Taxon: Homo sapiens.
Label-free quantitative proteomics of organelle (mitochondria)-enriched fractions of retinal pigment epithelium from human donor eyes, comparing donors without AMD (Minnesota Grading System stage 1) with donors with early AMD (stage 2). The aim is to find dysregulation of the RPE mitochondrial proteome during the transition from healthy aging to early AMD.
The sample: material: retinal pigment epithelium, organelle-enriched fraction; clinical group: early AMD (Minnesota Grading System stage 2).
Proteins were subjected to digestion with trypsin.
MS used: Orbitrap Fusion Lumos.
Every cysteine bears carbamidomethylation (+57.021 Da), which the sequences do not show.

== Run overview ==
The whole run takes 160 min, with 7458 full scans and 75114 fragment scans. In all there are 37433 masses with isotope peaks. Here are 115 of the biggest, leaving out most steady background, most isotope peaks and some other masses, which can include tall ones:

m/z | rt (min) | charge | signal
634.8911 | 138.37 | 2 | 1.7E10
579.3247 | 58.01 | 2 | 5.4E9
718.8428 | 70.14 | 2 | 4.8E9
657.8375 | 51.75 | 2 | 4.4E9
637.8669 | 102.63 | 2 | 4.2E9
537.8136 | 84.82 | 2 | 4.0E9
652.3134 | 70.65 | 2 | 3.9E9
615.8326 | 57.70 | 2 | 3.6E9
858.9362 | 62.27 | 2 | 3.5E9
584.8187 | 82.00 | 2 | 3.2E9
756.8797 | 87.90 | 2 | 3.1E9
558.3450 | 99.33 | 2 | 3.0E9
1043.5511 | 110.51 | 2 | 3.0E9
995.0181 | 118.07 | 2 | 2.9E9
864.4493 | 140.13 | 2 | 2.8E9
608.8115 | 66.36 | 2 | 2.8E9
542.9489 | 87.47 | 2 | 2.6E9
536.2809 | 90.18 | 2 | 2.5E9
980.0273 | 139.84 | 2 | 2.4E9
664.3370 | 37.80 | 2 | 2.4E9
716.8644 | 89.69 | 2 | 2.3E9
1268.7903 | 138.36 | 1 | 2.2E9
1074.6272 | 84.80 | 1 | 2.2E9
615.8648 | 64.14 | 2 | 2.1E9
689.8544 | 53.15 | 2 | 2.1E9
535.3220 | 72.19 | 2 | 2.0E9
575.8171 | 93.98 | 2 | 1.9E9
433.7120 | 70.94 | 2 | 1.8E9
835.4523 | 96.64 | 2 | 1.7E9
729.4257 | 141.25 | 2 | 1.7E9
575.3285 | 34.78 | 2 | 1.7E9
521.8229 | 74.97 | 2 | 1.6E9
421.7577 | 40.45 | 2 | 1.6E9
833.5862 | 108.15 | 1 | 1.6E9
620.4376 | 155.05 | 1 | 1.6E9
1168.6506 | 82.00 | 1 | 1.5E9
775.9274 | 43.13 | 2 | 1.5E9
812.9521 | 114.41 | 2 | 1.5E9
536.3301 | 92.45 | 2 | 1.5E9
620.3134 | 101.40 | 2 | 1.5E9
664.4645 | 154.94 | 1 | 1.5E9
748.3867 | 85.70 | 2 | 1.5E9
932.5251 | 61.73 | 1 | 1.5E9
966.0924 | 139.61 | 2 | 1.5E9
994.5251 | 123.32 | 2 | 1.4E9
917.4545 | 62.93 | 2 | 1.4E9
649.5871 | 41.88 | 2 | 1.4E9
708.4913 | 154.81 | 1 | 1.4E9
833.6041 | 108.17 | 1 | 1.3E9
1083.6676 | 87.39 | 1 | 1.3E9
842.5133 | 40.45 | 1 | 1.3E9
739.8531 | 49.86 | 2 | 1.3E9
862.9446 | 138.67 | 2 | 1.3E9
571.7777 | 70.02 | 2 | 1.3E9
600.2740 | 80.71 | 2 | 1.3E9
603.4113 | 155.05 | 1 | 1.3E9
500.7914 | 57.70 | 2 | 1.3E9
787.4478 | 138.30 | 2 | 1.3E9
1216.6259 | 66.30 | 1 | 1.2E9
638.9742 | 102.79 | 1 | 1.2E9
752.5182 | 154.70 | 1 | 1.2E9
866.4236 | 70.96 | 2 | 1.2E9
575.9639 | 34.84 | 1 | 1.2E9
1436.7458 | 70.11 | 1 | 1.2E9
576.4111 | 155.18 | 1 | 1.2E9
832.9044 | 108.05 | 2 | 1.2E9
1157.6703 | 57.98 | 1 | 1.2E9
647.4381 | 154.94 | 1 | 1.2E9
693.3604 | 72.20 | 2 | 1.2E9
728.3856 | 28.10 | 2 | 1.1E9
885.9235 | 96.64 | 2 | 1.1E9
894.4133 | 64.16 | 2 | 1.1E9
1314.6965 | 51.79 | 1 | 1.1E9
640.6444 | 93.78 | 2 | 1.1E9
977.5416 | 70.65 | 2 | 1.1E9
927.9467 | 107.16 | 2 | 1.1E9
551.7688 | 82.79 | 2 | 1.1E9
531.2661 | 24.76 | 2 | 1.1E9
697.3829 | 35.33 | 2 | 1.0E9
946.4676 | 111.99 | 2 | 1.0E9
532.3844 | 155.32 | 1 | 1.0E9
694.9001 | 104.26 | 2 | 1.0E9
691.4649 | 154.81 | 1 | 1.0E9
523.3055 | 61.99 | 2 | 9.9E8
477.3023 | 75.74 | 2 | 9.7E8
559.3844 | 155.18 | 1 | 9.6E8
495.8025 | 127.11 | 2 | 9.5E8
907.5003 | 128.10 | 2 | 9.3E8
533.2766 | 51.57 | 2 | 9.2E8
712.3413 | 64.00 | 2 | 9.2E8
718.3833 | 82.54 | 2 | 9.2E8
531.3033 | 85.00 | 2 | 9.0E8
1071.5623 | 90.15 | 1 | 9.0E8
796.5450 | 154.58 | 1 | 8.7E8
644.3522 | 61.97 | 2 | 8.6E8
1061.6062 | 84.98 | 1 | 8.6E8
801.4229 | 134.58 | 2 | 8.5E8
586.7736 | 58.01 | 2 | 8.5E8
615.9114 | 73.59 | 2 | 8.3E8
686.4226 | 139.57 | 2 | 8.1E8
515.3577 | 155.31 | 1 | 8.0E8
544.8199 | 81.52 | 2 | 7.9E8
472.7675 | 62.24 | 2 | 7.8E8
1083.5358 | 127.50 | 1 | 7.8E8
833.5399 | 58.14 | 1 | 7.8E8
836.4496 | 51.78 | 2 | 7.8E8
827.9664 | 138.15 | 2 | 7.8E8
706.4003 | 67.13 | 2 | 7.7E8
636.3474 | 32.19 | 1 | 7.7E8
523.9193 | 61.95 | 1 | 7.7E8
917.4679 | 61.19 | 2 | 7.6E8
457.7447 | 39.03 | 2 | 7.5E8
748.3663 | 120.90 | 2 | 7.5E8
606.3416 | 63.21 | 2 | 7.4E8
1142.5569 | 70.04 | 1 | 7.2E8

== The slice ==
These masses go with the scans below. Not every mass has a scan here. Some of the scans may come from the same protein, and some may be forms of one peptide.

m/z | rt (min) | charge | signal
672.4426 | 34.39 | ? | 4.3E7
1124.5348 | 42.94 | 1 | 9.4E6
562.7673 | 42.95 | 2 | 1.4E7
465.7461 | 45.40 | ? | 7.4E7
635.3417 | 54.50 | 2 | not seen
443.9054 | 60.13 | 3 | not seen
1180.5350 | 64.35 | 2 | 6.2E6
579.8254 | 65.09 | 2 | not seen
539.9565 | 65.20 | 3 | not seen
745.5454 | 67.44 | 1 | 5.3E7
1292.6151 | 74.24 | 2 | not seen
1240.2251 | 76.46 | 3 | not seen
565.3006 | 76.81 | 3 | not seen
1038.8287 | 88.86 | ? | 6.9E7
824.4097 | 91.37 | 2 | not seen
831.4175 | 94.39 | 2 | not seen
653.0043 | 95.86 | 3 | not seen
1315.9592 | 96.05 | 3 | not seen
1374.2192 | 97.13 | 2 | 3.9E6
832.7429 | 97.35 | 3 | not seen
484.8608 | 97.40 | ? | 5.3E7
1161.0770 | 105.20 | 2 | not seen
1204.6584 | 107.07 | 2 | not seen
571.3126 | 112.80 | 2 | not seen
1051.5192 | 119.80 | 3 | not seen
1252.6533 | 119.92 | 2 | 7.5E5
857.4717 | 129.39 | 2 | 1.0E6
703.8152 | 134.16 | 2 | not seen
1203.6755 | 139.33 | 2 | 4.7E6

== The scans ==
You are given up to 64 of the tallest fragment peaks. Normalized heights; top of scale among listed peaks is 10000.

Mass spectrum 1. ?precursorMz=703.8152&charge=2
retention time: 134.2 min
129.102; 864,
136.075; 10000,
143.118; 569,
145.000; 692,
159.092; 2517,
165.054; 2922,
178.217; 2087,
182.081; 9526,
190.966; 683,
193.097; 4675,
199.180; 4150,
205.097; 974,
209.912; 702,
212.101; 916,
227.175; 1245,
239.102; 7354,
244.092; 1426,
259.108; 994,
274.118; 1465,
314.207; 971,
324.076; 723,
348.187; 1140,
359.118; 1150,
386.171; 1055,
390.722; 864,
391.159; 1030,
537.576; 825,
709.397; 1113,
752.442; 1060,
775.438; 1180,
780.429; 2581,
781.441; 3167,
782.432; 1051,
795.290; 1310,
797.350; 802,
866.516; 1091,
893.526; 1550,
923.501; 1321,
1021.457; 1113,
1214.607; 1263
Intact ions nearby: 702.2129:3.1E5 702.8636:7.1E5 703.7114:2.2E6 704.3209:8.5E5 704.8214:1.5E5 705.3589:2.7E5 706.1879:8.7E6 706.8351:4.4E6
Possible sequences:
1) LISWYDNEFGY (99%)
Matched peaks: [(136.08, "imm. Y"), (159.09, "imm. W"), (182.08, "y1"), (199.18, "a2"), (205.10, "int. FG"), (227.18, "b2"), (239.10, "y2"), (244.09, "int. NE"), (274.12, "int. SW"), (314.21, "b3"), (359.12, "int. DNE"), (386.17, "y3"), (391.16, "int. NEF"), (1021.46, "b8")]

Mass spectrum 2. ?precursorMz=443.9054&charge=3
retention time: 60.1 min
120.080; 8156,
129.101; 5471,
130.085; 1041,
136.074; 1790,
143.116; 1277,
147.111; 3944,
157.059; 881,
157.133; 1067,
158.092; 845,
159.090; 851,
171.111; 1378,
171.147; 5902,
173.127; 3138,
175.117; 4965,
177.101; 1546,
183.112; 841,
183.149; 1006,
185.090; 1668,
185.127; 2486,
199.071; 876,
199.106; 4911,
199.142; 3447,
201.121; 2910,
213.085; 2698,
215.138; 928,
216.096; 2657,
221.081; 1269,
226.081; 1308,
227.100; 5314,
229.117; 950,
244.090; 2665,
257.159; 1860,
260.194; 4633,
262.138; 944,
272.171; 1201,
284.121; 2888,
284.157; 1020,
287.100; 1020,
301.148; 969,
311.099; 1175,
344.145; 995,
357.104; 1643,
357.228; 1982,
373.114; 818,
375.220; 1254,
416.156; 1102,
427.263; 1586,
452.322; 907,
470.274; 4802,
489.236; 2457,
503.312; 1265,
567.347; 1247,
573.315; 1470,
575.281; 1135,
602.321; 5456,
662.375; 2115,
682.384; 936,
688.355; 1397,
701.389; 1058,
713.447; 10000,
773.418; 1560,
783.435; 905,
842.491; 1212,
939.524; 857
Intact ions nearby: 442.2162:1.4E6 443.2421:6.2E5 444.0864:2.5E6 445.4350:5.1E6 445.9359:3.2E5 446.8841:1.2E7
Possible sequences:
1) NEFPEPIKLDK (99%)
Matched peaks: [(120.08, "imm. F"), (129.10, "y1-H2O"), (130.09, "y1-NH3"), (147.11, "y1"), (216.10, "a2"), (226.08, "b2-H2O"), (244.09, "b2"), (262.14, "y2"), (357.23, "y6 2+"), (375.22, "y3"), (470.27, "y8 2+"), (503.31, "y4"), (567.35, "int. PIKLD"), (713.45, "y6"), (842.49, "y7")]

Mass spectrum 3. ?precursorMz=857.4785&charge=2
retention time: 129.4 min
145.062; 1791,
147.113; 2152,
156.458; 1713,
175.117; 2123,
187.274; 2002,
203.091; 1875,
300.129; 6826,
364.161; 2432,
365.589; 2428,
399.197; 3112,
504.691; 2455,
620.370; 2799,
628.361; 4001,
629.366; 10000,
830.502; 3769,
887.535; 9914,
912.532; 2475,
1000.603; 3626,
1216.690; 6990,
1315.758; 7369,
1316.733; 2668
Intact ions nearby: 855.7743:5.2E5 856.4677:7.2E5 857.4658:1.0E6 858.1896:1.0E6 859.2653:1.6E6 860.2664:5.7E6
Possible sequences:
1) GNQVVSELGPIVQFVK (99%)
Matched peaks: [(147.11, "y1"), (300.13, "b3"), (399.20, "b4"), (620.37, "y5"), (830.50, "y7"), (887.54, "y8"), (1000.60, "y9"), (1216.69, "y11"), (1315.76, "y12")]

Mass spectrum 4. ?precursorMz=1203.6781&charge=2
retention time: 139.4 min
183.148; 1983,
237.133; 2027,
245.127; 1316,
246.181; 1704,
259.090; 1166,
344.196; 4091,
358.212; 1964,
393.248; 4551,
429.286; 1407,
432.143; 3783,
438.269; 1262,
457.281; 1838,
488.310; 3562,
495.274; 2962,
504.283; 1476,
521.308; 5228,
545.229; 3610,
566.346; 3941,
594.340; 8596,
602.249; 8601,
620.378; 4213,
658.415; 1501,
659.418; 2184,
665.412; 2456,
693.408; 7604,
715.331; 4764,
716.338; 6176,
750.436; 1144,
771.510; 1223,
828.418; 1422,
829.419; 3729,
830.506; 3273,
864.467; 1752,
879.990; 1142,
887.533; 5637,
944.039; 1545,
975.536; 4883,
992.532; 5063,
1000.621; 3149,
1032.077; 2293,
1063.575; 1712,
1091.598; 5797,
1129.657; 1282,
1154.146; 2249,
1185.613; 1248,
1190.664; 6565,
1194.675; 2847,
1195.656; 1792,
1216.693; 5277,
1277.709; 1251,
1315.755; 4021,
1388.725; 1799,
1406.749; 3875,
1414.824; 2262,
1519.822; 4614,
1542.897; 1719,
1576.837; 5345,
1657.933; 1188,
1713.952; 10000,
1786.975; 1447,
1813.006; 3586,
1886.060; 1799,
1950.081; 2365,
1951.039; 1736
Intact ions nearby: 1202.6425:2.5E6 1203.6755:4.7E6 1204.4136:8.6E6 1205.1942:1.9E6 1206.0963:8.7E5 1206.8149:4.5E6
Relative to scan 3, the neutral mass is about 692.40 Da heavier. The peaks in common include that scan's y5, y7, y8, y9, y11 and y12. Moved by the same mass: scan 3's b3 to 992.53 (b9 here), b4 to 1091.60 (b10 here).
Possible sequences:
1) VPFIHVGNQVVSELGPIVQFVK (99%)
Matched peaks: [(237.13, "int. HV"), (245.13, "int. PF"), (246.18, "y2"), (344.20, "b3"), (358.21, "int. PFI"), (393.25, "y3"), (429.29, "a4"), (438.27, "int. PIVQ"), (457.28, "b4"), (495.27, "int. PFIH"), (504.28, "y4-NH3"), (521.31, "y4"), (566.35, "a5"), (594.34, "b5"), (620.38, "y5"), (665.41, "a6"), (693.41, "b6"), (750.44, "b7"), (830.51, "y7"), (864.47, "b8"), (887.53, "y8"), (975.54, "y18 2+"), (992.53, "b9"), (1000.62, "y9"), (1032.08, "y19 2+"), (1091.60, "b10"), (1129.66, "y10"), (1154.15, "y21 2+"), (1190.66, "b11"), (1194.68, "p-H2O 2+"), (1216.69, "y11"), (1277.71, "b12"), (1315.76, "y12"), (1388.73, "b13-H2O"), (1406.75, "b13"), (1414.82, "y13"), (1519.82, "b14"), (1542.90, "y14"), (1576.84, "b15"), (1713.95, "y16"), (1786.98, "b17"), (1813.01, "y17"), (1886.06, "b18"), (1950.08, "y18")]

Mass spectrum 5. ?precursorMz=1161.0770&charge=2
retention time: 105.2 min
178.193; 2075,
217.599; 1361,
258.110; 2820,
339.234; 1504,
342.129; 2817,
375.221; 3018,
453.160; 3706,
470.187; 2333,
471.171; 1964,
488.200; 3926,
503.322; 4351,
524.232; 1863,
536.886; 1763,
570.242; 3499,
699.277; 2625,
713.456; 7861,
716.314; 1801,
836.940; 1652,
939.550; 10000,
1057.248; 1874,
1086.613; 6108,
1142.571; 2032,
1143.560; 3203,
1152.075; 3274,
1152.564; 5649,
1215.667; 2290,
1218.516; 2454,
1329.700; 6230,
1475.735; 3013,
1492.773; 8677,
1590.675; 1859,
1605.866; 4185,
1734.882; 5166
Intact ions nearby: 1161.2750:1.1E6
Against scan 2, this peptide measures about 991.45 Da heavier. Shared peaks include that scan's y3, y4 and y6.
Possible sequences:
1) QETEVELYNEFPEPIKLDK (99%)
Matched peaks: [(258.11, "b2"), (342.13, "b3-NH3"), (375.22, "y3"), (470.19, "b4-H2O"), (471.17, "b4-NH3"), (488.20, "b4"), (503.32, "y4"), (570.24, "b5-NH3"), (699.28, "b6-NH3"), (713.46, "y6"), (716.31, "b6"), (939.55, "y8"), (1086.61, "y9"), (1152.08, "p-H2O 2+"), (1152.56, "p-NH3 2+"), (1215.67, "y10"), (1218.52, "b10-NH3"), (1329.70, "y11"), (1475.74, "y12-NH3"), (1492.77, "y12"), (1590.68, "b13-H2O"), (1605.87, "y13"), (1734.88, "y14")]

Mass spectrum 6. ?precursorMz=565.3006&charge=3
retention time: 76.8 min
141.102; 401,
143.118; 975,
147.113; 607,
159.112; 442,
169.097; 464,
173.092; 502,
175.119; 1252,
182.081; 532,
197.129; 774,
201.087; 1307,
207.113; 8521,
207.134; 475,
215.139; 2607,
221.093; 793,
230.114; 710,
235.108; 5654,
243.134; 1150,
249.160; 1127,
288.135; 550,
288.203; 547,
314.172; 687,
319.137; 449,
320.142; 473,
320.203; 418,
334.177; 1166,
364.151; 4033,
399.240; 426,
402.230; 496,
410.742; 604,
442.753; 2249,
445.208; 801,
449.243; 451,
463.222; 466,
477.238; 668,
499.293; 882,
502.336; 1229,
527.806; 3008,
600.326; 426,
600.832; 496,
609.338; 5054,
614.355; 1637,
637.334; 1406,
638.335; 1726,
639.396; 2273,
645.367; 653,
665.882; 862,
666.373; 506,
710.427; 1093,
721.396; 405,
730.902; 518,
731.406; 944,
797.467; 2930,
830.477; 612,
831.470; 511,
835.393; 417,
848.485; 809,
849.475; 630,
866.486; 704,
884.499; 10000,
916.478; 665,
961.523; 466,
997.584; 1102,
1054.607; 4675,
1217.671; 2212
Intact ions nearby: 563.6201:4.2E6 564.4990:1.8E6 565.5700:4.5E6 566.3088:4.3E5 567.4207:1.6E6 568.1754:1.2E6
Possible sequences:
1) YAEIYGISSAHTLLR (99%)
Matched peaks: [(173.09, "int. AE-CO"), (175.12, "y1"), (197.13, "int. TL-H2O"), (201.09, "int. AE"), (207.11, "a2"), (215.14, "int. TL"), (221.09, "int. YG"), (235.11, "b2"), (243.13, "int. EI"), (288.20, "y2"), (314.17, "int. AEI"), (320.20, "y5 2+"), (334.18, "int. IYG"), (364.15, "b3"), (399.24, "y7 2+"), (442.75, "y8 2+"), (449.24, "a4"), (463.22, "int. EIYG"), (477.24, "b4"), (499.29, "y9 2+"), (502.34, "y4"), (527.81, "y10 2+"), (600.33, "y11-H2O 2+"), (600.83, "y11-NH3 2+"), (609.34, "y11 2+"), (639.40, "y5"), (665.88, "y12 2+"), (710.43, "y6"), (721.40, "y13-H2O 2+"), (797.47, "y7"), (866.49, "y8-H2O"), (884.50, "y8"), (997.58, "y9"), (1054.61, "y10"), (1217.67, "y11")]

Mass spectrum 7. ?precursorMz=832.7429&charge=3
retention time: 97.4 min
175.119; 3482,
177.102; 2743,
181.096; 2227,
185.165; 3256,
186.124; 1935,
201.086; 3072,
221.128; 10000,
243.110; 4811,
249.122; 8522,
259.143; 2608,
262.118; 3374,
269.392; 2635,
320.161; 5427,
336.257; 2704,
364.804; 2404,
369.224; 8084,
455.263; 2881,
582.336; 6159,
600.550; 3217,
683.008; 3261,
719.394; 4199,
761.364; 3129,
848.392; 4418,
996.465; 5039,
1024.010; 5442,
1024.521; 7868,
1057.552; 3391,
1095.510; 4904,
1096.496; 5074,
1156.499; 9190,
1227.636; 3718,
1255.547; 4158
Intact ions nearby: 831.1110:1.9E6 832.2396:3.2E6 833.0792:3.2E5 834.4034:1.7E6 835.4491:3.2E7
Possible sequences:
1) TFAEPGPISNNDFLCIHGGVPPR at M+1 (90%)
Matched peaks: [(175.12, "y1"), (221.13, "a2"), (249.12, "b2"), (320.16, "b3"), (369.22, "y3"), (582.34, "y6"), (719.39, "y7"), (1024.01, "y19 2+")]

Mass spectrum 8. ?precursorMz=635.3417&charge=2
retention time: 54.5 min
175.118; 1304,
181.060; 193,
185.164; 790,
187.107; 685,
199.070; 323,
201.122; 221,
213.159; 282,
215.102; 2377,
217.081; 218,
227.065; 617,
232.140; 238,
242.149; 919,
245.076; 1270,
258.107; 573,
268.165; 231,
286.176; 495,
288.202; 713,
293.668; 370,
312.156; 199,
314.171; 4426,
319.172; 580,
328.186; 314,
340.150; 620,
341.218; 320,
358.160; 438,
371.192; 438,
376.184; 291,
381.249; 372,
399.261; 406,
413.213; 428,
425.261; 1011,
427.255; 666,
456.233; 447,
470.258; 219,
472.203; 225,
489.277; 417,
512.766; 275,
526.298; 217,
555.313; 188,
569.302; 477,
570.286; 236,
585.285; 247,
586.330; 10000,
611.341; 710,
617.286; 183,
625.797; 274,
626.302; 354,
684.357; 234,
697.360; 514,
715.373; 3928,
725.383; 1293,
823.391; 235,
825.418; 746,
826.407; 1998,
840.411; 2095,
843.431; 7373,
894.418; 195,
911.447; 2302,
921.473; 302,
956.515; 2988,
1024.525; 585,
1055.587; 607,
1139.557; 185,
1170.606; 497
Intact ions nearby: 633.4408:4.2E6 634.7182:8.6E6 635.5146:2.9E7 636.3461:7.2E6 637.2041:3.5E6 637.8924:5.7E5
Possible sequences:
1) VDVIQEPGLSGR (99%)
Matched peaks: [(175.12, "y1"), (185.16, "int. VI-CO"), (187.11, "a2"), (201.12, "int. LS"), (213.16, "int. VI"), (215.10, "b2"), (232.14, "y2"), (242.15, "int. IQ"), (258.11, "int. QE"), (268.17, "int. PGL"), (286.18, "a3"), (293.67, "y6 2+"), (314.17, "b3"), (319.17, "y3"), (328.19, "int. DVI"), (341.22, "int. VIQ"), (371.19, "int. IQE"), (399.26, "a4"), (413.21, "y8-H2O 2+"), (427.26, "b4"), (470.26, "int. VIQE"), (489.28, "y5"), (555.31, "b5"), (569.30, "y6-NH3"), (586.33, "y6"), (684.36, "b6"), (697.36, "y7-H2O"), (715.37, "y7"), (825.42, "y8-H2O"), (826.41, "y8-NH3"), (843.43, "y8"), (956.52, "y9"), (1055.59, "y10"), (1170.61, "y11")]
Likely also present: EDLADNWHIR [z=2] - b2 245.08, y2 288.20, b3 358.16, y3 425.26, y4 611.34, y5 725.38, y6 840.41, y7 911.45, y8 1024.53, y9 1139.56

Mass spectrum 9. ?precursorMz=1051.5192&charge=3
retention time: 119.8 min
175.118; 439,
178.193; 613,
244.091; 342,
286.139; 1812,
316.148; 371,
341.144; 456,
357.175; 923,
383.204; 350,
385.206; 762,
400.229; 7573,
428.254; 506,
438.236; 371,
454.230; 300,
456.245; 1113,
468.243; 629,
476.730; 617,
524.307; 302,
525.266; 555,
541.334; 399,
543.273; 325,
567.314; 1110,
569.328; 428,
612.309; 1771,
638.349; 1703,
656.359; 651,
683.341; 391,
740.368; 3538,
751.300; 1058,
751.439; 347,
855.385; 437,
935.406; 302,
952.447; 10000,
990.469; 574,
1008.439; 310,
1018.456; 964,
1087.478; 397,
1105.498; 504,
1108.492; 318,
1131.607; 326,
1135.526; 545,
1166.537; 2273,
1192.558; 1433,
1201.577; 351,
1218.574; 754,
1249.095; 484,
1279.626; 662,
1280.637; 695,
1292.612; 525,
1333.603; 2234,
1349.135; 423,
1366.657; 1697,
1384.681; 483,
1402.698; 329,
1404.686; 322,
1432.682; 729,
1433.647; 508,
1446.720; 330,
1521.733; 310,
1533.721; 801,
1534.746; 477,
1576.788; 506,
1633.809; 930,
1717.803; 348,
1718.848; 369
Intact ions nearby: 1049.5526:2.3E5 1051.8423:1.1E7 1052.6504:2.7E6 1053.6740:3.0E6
Possible sequences:
1) GDLVALSLPAGHGDTDGPISLDVPDGAPDPQR (99%)
Matched peaks: [(175.12, "y1"), (244.09, "int. DGA"), (286.14, "b3"), (316.15, "int. SLD"), (341.14, "int. DPQ"), (383.20, "y3-NH3"), (385.21, "b4"), (400.23, "y3"), (438.24, "b5-H2O"), (456.25, "b5"), (476.73, "y9 2+"), (541.33, "a6"), (569.33, "b6"), (612.31, "y5"), (638.35, "b7-H2O"), (656.36, "b7"), (683.34, "y6"), (740.37, "y7"), (751.44, "b8-H2O"), (855.39, "y8"), (935.41, "y9-NH3"), (952.45, "y9"), (1131.61, "b12"), (1135.53, "y23-NH3 2+"), (1166.54, "y11"), (1192.56, "y24 2+"), (1249.10, "y25 2+"), (1279.63, "y12"), (1280.64, "y12 13C"), (1292.61, "y26 2+"), (1366.66, "y13"), (1384.68, "y28 2+"), (1633.81, "y16")]

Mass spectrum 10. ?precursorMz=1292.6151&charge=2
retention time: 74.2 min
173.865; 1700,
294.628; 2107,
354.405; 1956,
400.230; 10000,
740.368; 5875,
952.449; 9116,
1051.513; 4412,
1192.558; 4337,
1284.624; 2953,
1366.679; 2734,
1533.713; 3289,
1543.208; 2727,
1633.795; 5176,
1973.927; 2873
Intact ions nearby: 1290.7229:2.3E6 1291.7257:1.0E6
Against scan 9, this peptide measures about 568.32 Da lighter. The peaks in common include scan 9's y3, y7, y9 and y24 2+.
Possible sequences:
1) SLPAGHGDTDGPISLDVPDGAPDPQR (90%)
Matched peaks: [(400.23, "y3"), (740.37, "y7"), (952.45, "y9"), (1051.51, "y10"), (1192.56, "y24 2+"), (1533.71, "b16")]

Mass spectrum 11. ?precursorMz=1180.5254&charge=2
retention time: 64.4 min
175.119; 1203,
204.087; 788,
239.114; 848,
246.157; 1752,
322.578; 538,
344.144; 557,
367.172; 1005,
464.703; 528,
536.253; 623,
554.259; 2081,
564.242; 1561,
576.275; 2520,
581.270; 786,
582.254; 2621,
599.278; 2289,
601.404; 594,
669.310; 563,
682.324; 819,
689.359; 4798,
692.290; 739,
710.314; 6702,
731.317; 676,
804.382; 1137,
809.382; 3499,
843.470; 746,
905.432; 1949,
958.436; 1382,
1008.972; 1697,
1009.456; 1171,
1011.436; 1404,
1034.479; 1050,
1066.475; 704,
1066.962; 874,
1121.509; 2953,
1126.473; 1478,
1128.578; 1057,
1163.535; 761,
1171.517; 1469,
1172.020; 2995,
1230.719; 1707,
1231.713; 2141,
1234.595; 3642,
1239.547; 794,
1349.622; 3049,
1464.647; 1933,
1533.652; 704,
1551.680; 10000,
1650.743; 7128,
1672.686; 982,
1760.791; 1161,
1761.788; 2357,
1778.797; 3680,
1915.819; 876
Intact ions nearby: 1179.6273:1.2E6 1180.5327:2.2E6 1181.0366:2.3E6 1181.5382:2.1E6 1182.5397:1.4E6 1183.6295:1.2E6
Possible sequences:
1) DLDTHQVSDDLSETDISNEAR (99%)
Matched peaks: [(175.12, "y1"), (239.11, "int. TH"), (246.16, "y2"), (344.14, "b3"), (367.17, "int. THQ"), (554.26, "a5"), (564.24, "b5-H2O"), (576.28, "y5"), (582.25, "b5"), (689.36, "y6"), (710.31, "b6"), (804.38, "y7"), (809.38, "b7"), (905.43, "y8"), (958.44, "y17 2+"), (1008.97, "y18 2+"), (1011.44, "b9"), (1034.48, "y9"), (1066.48, "y19 2+"), (1121.51, "y10"), (1126.47, "b10"), (1171.52, "p-H2O 2+"), (1172.02, "p-NH3 2+"), (1234.60, "y11"), (1239.55, "b11"), (1349.62, "y12"), (1464.65, "y13"), (1551.68, "y14"), (1650.74, "y15"), (1760.79, "y16-H2O"), (1761.79, "y16-NH3"), (1778.80, "y16")]

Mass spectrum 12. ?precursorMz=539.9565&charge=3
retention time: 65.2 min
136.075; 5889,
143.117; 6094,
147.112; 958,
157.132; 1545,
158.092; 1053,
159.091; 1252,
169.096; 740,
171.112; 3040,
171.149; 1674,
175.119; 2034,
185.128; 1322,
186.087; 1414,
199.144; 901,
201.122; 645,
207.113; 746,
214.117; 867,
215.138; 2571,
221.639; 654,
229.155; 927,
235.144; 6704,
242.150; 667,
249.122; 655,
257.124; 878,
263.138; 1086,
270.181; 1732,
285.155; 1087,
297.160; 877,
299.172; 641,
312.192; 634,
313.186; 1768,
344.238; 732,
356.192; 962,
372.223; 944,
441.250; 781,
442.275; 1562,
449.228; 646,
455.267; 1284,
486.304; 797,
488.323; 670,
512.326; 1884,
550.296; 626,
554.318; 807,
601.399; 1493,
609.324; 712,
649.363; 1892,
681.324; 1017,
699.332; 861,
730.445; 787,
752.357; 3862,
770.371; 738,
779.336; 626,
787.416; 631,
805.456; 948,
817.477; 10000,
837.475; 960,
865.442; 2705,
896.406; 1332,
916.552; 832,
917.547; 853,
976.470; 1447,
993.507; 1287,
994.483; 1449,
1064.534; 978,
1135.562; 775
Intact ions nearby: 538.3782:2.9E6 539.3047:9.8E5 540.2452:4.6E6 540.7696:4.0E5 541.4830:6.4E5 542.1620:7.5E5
Possible sequences: no reliable match

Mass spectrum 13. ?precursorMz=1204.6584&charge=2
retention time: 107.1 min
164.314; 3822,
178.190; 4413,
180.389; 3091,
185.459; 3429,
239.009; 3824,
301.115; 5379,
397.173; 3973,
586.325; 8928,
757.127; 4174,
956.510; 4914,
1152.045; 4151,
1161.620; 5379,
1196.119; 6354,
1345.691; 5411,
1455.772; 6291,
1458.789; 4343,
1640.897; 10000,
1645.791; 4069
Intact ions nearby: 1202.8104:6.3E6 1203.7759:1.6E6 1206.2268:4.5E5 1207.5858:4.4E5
Possible sequences:
1) NGEILQISVGKVDVIQEPGLSGR (60%)
Matched peaks: [(301.12, "b3"), (397.17, "b4-NH3"), (586.33, "y6"), (956.51, "y9"), (1640.90, "y16")]

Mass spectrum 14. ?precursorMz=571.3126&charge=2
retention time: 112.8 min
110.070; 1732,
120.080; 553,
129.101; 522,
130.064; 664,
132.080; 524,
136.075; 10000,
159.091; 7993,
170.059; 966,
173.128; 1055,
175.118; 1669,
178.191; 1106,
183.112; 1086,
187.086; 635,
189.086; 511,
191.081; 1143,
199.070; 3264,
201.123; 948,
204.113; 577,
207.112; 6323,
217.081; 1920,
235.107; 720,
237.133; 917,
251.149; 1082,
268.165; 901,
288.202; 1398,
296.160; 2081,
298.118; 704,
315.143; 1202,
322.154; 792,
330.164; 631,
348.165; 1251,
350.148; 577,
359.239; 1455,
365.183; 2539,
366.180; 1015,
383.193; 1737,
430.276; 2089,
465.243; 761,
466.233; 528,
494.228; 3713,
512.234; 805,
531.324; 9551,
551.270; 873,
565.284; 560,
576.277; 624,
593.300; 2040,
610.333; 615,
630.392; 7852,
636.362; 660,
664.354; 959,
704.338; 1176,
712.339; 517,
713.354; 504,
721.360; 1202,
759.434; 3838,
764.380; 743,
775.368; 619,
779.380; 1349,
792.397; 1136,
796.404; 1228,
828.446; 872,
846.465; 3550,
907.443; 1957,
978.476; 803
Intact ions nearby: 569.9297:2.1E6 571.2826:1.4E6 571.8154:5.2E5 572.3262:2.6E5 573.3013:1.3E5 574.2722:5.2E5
Possible sequences:
1) [Gln->pyro-Glu]-QALSEVTAALR (99%)
Matched peaks: [(173.13, "int. LS-CO"), (175.12, "y1"), (183.11, "int. LS-H2O"), (189.09, "int. SE-CO"), (199.07, "int. SE-H2O"), (201.12, "int. LS"), (217.08, "int. SE"), (268.17, "a3"), (288.20, "y2"), (296.16, "b3"), (330.16, "int. LSE"), (359.24, "y3"), (365.18, "b4-H2O"), (383.19, "b4"), (430.28, "y4"), (494.23, "b5-H2O"), (512.23, "b5"), (531.32, "y5"), (630.39, "y6"), (759.43, "y7"), (846.47, "y8")]

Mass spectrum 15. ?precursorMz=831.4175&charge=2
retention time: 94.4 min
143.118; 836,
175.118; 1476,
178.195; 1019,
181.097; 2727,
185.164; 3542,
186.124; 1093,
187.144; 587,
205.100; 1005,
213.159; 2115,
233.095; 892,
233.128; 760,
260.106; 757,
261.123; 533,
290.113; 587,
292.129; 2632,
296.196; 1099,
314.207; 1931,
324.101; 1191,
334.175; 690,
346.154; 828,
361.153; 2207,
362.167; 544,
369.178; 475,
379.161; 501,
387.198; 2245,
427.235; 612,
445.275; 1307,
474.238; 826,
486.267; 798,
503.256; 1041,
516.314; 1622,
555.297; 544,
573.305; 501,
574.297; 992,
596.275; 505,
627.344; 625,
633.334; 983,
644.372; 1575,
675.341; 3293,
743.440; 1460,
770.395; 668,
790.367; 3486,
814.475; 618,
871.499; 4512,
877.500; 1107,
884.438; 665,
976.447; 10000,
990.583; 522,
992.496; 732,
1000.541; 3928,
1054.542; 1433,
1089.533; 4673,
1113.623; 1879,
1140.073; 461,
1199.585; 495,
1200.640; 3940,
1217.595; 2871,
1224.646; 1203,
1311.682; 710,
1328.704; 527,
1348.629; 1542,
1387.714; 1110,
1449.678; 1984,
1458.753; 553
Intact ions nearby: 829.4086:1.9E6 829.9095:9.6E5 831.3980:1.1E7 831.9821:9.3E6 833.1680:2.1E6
Possible sequences:
1) LVTMQIWDTAGQE[Methyl]R (85%)
Matched peaks: [(175.12, "y1"), (185.16, "a2"), (205.10, "int. TM-CO"), (213.16, "b2"), (233.10, "int. TM"), (260.11, "int. MQ"), (296.20, "b3-H2O"), (314.21, "b3"), (361.15, "int. TMQ"), (427.24, "b4-H2O"), (474.24, "int. TMQI"), (503.26, "y4"), (555.30, "b5-H2O"), (573.31, "b5"), (574.30, "y5"), (675.34, "y6"), (790.37, "y7"), (976.45, "y8"), (1089.53, "y9"), (1199.59, "b11-NH3"), (1217.60, "y10"), (1348.63, "y11"), (1449.68, "y12")]

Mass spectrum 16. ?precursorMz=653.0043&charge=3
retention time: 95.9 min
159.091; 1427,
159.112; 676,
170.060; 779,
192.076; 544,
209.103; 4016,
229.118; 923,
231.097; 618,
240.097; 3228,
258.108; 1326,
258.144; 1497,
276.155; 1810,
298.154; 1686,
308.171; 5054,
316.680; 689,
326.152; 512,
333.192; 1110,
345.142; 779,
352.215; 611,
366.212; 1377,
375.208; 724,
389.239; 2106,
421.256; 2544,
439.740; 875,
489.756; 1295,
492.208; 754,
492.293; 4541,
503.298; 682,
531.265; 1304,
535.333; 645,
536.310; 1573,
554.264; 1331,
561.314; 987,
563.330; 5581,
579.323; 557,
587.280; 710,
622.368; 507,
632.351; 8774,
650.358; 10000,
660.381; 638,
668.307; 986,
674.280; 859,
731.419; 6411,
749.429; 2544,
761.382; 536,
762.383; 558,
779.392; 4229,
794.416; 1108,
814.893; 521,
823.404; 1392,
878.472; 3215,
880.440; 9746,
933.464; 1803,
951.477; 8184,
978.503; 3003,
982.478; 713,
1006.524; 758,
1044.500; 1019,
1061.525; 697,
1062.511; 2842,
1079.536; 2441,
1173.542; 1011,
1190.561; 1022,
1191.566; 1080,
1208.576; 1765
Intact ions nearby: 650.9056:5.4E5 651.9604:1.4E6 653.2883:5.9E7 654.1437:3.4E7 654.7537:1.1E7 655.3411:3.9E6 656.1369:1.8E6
Possible sequences:
1) AHVLAASVEQATENFLEK (98%)
Matched peaks: [(209.10, "b2"), (229.12, "int. VE"), (231.10, "int. TE"), (240.10, "int. EQ-H2O"), (258.11, "int. EQ"), (258.14, "y2-H2O"), (276.16, "y2"), (308.17, "b3"), (316.68, "b7-H2O 2+"), (345.14, "int. TEN"), (366.21, "b8-H2O 2+"), (389.24, "y3"), (421.26, "b4"), (439.74, "b9 2+"), (492.21, "int. TENF"), (492.29, "b5"), (531.27, "y9-H2O 2+"), (535.33, "a6"), (536.31, "y4"), (563.33, "b6"), (622.37, "a7"), (632.35, "b7-H2O"), (650.36, "b7"), (731.42, "b8-H2O"), (749.43, "b8"), (761.38, "y6-H2O"), (779.39, "y6"), (878.47, "b9"), (880.44, "y7"), (933.46, "y8-H2O"), (951.48, "y8"), (1006.52, "b10"), (1061.53, "y9-H2O"), (1062.51, "y9-NH3"), (1079.54, "y9"), (1190.56, "y10-H2O"), (1191.57, "y10-H2O 13C"), (1208.58, "y10")]

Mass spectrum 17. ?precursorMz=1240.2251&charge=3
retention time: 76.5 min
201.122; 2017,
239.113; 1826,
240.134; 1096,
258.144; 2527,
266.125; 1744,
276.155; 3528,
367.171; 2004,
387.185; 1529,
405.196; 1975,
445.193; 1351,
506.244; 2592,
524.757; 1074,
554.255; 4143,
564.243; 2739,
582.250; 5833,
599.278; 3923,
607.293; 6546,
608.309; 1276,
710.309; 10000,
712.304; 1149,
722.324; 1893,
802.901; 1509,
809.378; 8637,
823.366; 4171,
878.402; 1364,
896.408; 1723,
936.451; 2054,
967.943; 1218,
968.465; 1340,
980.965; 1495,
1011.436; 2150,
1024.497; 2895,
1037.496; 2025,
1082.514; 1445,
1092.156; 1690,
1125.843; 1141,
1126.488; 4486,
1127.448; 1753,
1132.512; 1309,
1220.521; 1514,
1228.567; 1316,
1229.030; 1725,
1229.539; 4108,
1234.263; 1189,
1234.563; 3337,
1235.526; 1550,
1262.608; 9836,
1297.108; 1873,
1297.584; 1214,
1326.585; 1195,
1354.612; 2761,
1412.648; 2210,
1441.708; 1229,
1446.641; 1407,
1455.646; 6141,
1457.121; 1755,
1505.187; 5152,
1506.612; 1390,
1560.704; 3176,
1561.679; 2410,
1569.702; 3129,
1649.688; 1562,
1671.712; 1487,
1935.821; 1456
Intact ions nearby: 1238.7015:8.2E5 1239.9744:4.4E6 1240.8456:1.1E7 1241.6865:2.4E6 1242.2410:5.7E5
Compared with scan 11, this peptide measures about 1358.62 Da heavier. Recurring here: scan 11's b5, b6, b7 and b9.
Possible sequences:
1) DLDTHQVSDDLSETDISNEARDPQTLTDTTEEK (99%)
Matched peaks: [(201.12, "a2"), (239.11, "int. TH"), (258.14, "y2-H2O"), (266.13, "int. HQ"), (276.16, "y2"), (367.17, "int. THQ"), (387.19, "y3-H2O"), (405.20, "y3"), (445.19, "b4"), (506.24, "y4"), (554.26, "a5"), (564.24, "b5-H2O"), (582.25, "b5"), (607.29, "y5"), (710.31, "b6"), (722.32, "y6"), (809.38, "b7"), (823.37, "y7"), (878.40, "b8-H2O"), (896.41, "b8"), (936.45, "y8"), (967.94, "y17 2+"), (1011.44, "b9"), (1024.50, "y18 2+"), (1037.50, "y9"), (1125.84, "y30 3+"), (1220.52, "b22-NH3 2+"), (1229.03, "b22 2+"), (1229.54, "b22 2+ 13C"), (1234.56, "p-NH3 3+"), (1262.61, "y11"), (1297.11, "y23 2+"), (1326.59, "b12"), (1354.61, "y24 2+"), (1446.64, "y26-H2O 2+"), (1505.19, "y27 2+"), (1560.70, "y28-NH3 2+"), (1671.71, "b15")]

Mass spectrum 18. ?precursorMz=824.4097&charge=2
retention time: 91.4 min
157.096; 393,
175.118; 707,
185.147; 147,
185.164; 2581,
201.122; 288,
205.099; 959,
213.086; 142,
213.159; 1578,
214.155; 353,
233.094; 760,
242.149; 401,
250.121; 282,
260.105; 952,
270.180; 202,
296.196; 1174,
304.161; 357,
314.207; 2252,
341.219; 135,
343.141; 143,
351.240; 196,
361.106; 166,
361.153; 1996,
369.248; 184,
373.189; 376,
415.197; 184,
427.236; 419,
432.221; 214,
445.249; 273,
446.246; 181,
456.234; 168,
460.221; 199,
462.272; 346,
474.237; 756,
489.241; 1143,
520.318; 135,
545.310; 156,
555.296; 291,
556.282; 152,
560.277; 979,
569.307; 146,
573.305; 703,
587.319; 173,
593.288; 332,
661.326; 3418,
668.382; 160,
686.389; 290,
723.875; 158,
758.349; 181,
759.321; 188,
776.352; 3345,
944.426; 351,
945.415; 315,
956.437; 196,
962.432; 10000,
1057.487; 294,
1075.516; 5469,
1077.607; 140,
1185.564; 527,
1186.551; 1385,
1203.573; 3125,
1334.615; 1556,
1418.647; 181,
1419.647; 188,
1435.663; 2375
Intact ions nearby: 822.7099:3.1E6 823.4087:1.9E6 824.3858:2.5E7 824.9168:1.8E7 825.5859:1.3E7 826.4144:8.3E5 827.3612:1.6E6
Compared with scan 15, the neutral mass is about 14.02 Da lighter. The peaks in common include scan 15's b2, b3, b5 and y1. Shifted by that mass: that scan's y4 to 489.24, y5 to 560.28, y6 to 661.33, y7 to 776.35, y8 to 962.43.
Possible sequences:
1) LVTMQIWDTAGQER (99%)
Matched peaks: [(175.12, "y1"), (185.16, "a2"), (201.12, "int. VT"), (205.10, "int. TM-CO"), (213.16, "b2"), (214.16, "int. QI-CO"), (233.09, "int. TM"), (242.15, "int. QI"), (260.11, "int. MQ"), (296.20, "b3-H2O"), (304.16, "y2"), (314.21, "b3"), (343.14, "int. TMQ-H2O"), (361.15, "int. TMQ"), (373.19, "int. MQI"), (415.20, "y3-NH3"), (427.24, "b4-H2O"), (432.22, "y3"), (445.25, "b4"), (460.22, "int. VTMQ"), (474.24, "int. TMQI"), (489.24, "y4"), (545.31, "a5"), (555.30, "b5-H2O"), (556.28, "b5-NH3"), (560.28, "y5"), (573.31, "b5"), (593.29, "y10-H2O 2+"), (661.33, "y6"), (668.38, "b6-H2O"), (686.39, "b6"), (758.35, "y7-H2O"), (759.32, "y7-NH3"), (776.35, "y7"), (944.43, "y8-H2O"), (962.43, "y8"), (1075.52, "y9"), (1185.56, "y10-H2O"), (1186.55, "y10-NH3"), (1203.57, "y10"), (1334.62, "y11"), (1418.65, "y12-NH3"), (1419.65, "y12-NH3 13C"), (1435.66, "y12")]

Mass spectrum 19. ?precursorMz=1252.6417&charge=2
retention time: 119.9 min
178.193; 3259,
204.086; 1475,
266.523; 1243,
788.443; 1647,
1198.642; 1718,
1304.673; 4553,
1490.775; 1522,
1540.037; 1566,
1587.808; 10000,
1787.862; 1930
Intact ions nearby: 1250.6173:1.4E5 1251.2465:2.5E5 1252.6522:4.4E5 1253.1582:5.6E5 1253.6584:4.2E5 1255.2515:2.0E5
Possible sequences:
1) FVSQIAAAEPWPENATLYQQLK (60%)
Matched peaks: [(788.44, "b8"), (1304.67, "y11"), (1490.78, "y12"), (1587.81, "y13"), (1787.86, "y15")]

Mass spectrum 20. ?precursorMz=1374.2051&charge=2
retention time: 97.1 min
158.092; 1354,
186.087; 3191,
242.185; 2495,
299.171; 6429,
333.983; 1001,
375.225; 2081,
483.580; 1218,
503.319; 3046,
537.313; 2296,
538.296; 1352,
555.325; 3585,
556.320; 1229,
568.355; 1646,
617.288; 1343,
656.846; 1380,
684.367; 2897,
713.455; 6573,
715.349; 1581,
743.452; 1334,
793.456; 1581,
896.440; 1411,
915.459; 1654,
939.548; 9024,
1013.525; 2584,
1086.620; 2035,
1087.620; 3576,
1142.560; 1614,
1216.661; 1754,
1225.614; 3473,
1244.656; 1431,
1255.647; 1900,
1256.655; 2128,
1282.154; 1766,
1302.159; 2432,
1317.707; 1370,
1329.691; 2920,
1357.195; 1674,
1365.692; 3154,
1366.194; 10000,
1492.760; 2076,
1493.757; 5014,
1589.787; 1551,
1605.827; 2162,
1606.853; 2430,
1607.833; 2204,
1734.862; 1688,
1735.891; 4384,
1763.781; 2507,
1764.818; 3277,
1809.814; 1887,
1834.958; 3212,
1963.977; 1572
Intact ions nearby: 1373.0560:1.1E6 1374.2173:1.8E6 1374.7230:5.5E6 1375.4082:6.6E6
Relative to scan 5, the neutral mass is about 426.26 Da heavier. The peaks in common include scan 5's y3, y4, y6, y8, y9, y11 and y12. Shifted by that mass: scan 5's b2 to 684.37 (b6 here), b6 to 1142.56 (b10 here).
Possible sequences:
1) NALKQETEVELYNEFPEPIKLDK (99%)
Matched peaks: [(158.09, "a2"), (186.09, "b2"), (242.19, "int. LK"), (299.17, "b3"), (375.23, "y3"), (503.32, "y4"), (537.31, "b5-H2O"), (538.30, "b5-NH3"), (555.33, "b5"), (656.85, "y11-NH3 2+"), (684.37, "b6"), (713.46, "y6"), (896.44, "b8-H2O"), (939.55, "y8"), (1013.53, "b9"), (1086.62, "y9"), (1142.56, "b10"), (1255.65, "b11"), (1256.66, "b11 13C"), (1329.69, "y11"), (1365.69, "p-NH3 2+"), (1366.19, "p-NH3 2+ 13C"), (1492.76, "y12"), (1605.83, "y13")]

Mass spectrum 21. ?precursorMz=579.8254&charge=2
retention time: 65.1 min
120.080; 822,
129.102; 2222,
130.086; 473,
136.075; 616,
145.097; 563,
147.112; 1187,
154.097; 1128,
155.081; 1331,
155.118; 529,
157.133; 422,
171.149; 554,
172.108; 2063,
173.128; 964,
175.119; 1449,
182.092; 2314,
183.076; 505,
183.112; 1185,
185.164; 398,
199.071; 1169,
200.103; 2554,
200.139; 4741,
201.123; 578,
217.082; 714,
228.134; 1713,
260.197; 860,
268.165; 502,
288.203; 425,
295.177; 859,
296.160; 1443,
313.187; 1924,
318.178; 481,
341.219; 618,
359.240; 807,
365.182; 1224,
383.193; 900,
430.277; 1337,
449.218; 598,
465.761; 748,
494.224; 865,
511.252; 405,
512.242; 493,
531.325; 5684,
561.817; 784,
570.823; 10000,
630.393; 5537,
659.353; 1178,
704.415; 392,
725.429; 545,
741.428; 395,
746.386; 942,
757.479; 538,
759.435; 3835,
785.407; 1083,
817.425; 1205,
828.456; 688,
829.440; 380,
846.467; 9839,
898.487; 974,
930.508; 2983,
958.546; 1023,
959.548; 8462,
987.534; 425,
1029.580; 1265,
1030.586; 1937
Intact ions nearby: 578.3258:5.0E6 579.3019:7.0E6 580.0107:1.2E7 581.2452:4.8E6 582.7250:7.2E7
Relative to scan 14, the neutral mass is about 17.03 Da heavier. Recurring here: that scan's y1, y2, y3, y4, y5, y6, y7 and y8. Shifted by that mass: that scan's b3 to 313.19.
Possible sequences:
1) QALSEVTAALR (99%)
Matched peaks: [(172.11, "a2"), (173.13, "int. LS-CO"), (175.12, "y1"), (182.09, "b2-H2O"), (183.08, "b2-NH3"), (183.11, "int. LS-H2O"), (199.07, "int. SE-H2O"), (200.10, "b2"), (201.12, "int. LS"), (217.08, "int. SE"), (288.20, "y2"), (295.18, "b3-H2O"), (296.16, "b3-NH3"), (313.19, "b3"), (359.24, "y3"), (383.19, "b4-NH3"), (430.28, "y4"), (511.25, "b5-H2O"), (531.33, "y5"), (570.82, "p-H2O 2+"), (630.39, "y6"), (741.43, "y7-H2O"), (759.44, "y7"), (828.46, "y8-H2O"), (829.44, "y8-NH3"), (846.47, "y8"), (959.55, "y9"), (1030.59, "y10")]

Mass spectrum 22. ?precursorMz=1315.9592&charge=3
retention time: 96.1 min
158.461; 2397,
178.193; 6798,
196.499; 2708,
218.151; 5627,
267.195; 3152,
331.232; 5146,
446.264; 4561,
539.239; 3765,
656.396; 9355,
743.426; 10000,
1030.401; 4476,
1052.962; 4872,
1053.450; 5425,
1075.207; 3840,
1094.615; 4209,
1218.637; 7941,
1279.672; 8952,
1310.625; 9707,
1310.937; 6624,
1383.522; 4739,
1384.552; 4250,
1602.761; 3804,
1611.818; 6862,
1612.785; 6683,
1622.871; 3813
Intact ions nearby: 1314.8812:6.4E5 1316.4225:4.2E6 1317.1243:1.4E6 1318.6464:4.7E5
Possible sequences:
1) CSDAAGYPHATHDLEGPPLDAYSIQGQHTISPLDLAK (90%)
Matched peaks: [(218.15, "y2"), (331.23, "y3"), (446.26, "y4"), (656.40, "y6"), (743.43, "y7"), (1030.40, "b10"), (1052.96, "b20 2+"), (1094.62, "y10"), (1383.52, "b13")]

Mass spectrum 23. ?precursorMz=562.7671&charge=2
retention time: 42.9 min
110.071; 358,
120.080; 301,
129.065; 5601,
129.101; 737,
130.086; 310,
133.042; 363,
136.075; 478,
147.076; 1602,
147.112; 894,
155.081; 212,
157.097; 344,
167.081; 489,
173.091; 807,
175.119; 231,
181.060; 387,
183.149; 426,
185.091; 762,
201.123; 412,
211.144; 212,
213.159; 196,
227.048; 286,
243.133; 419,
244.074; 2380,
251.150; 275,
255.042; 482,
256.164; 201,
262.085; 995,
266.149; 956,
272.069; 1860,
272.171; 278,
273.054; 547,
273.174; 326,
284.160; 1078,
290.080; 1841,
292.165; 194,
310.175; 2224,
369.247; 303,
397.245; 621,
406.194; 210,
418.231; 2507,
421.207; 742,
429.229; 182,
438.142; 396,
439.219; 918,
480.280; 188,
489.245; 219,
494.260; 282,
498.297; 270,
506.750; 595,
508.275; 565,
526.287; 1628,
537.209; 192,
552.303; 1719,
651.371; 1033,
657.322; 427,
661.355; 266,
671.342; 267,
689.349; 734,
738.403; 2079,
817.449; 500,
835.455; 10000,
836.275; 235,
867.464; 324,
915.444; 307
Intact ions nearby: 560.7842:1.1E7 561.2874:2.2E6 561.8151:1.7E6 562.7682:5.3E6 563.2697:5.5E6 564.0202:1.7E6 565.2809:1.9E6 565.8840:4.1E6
Possible sequences:
1) ECPSVLEYK (99%)
Matched peaks: [(129.10, "y1-H2O"), (130.09, "y1-NH3"), (133.04, "imm. C(cam)"), (136.08, "imm. Y"), (147.11, "y1"), (157.10, "int. PS-CO"), (167.08, "int. PS-H2O"), (185.09, "int. PS"), (213.16, "int. VL"), (243.13, "int. LE"), (262.09, "a2"), (266.15, "int. PSV-H2O"), (272.07, "b2-H2O"), (284.16, "int. PSV"), (290.08, "b2"), (292.17, "y2-H2O"), (310.18, "y2"), (397.25, "int. PSVL"), (406.19, "int. LEY"), (418.23, "y7 2+"), (421.21, "y3-H2O"), (439.22, "y3"), (489.25, "y8-H2O 2+"), (526.29, "int. PSVLE"), (552.30, "y4"), (651.37, "y5"), (689.35, "int. PSVLEY"), (738.40, "y6"), (817.45, "y7-H2O"), (835.46, "y7")]

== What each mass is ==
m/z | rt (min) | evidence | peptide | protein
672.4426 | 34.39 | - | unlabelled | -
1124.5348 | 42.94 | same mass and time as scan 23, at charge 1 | ECPSVLEYK | PSAT1
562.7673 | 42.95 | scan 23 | ECPSVLEYK | PSAT1
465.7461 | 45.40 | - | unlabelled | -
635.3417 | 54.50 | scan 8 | VDVIQEPGLSGR | TMX4
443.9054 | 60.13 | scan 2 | NEFPEPIKLDK | RAB7A
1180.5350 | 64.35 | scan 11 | DLDTHQVSDDLSETDISNEAR | MYRIP
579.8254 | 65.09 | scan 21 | QALSEVTAALR | STIM1
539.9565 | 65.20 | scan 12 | unlabelled | -
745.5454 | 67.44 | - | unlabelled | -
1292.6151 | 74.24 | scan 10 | SLPAGHGDTDGPISLDVPDGAPDPQR | TMCC2
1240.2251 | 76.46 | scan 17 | DLDTHQVSDDLSETDISNEARDPQTLTDTTEEK | MYRIP
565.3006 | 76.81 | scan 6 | YAEIYGISSAHTLLR | AASS
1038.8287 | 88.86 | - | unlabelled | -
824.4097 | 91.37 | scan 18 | LVTMQIWDTAGQER | RAB7A
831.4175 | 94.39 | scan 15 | LVTMQIWDTAGQE[Methyl]R | RAB7A
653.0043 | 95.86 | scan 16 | AHVLAASVEQATENFLEK | CTNNA1
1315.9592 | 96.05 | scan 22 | CSDAAGYPHATHDLEGPPLDAYSIQGQHTISPLDLAK | PCBP1
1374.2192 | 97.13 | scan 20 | NALKQETEVELYNEFPEPIKLDK | RAB7A
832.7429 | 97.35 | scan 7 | TFAEPGPISNNDFLCIHGGVPPR at M+1 | USP33
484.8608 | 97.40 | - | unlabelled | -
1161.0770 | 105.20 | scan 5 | QETEVELYNEFPEPIKLDK | RAB7A
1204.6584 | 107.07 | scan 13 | NGEILQISVGKVDVIQEPGLSGR (uncertain) | TMX4, if the peptide is right
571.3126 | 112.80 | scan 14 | [Gln->pyro-Glu]-QALSEVTAALR | STIM1
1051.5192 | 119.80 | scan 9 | GDLVALSLPAGHGDTDGPISLDVPDGAPDPQR | TMCC2
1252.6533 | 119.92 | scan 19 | FVSQIAAAEPWPENATLYQQLK (uncertain) | MTX2, if the peptide is right
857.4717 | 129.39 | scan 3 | GNQVVSELGPIVQFVK | MTX2
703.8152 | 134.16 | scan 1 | LISWYDNEFGY | GAPDH
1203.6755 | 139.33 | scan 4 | VPFIHVGNQVVSELGPIVQFVK | MTX2

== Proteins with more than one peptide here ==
- Scans 2, 5, 15, 18 and 20: 4 peptides of Ras-related protein Rab-7a (RAB7A, P51149). These scans cover residues 56-69 and 172-194 of its 207 residues.
- Scans 3 and 4: 2 peptides of Metaxin-2 (MTX2, O75431). These scans cover residues 72-93 of its 263 residues. Scan 19 may belong here too.
- Scans 9 and 10: 2 peptides of Transmembrane and coiled-coil domains protein 2 (TMCC2, O75069). These scans cover residues 253-284 of its 709 residues.
- Scans 11 and 17: 2 peptides of Rab effector MyRIP (MYRIP, Q8NFW9). These scans cover residues 550-582 of its 859 residues.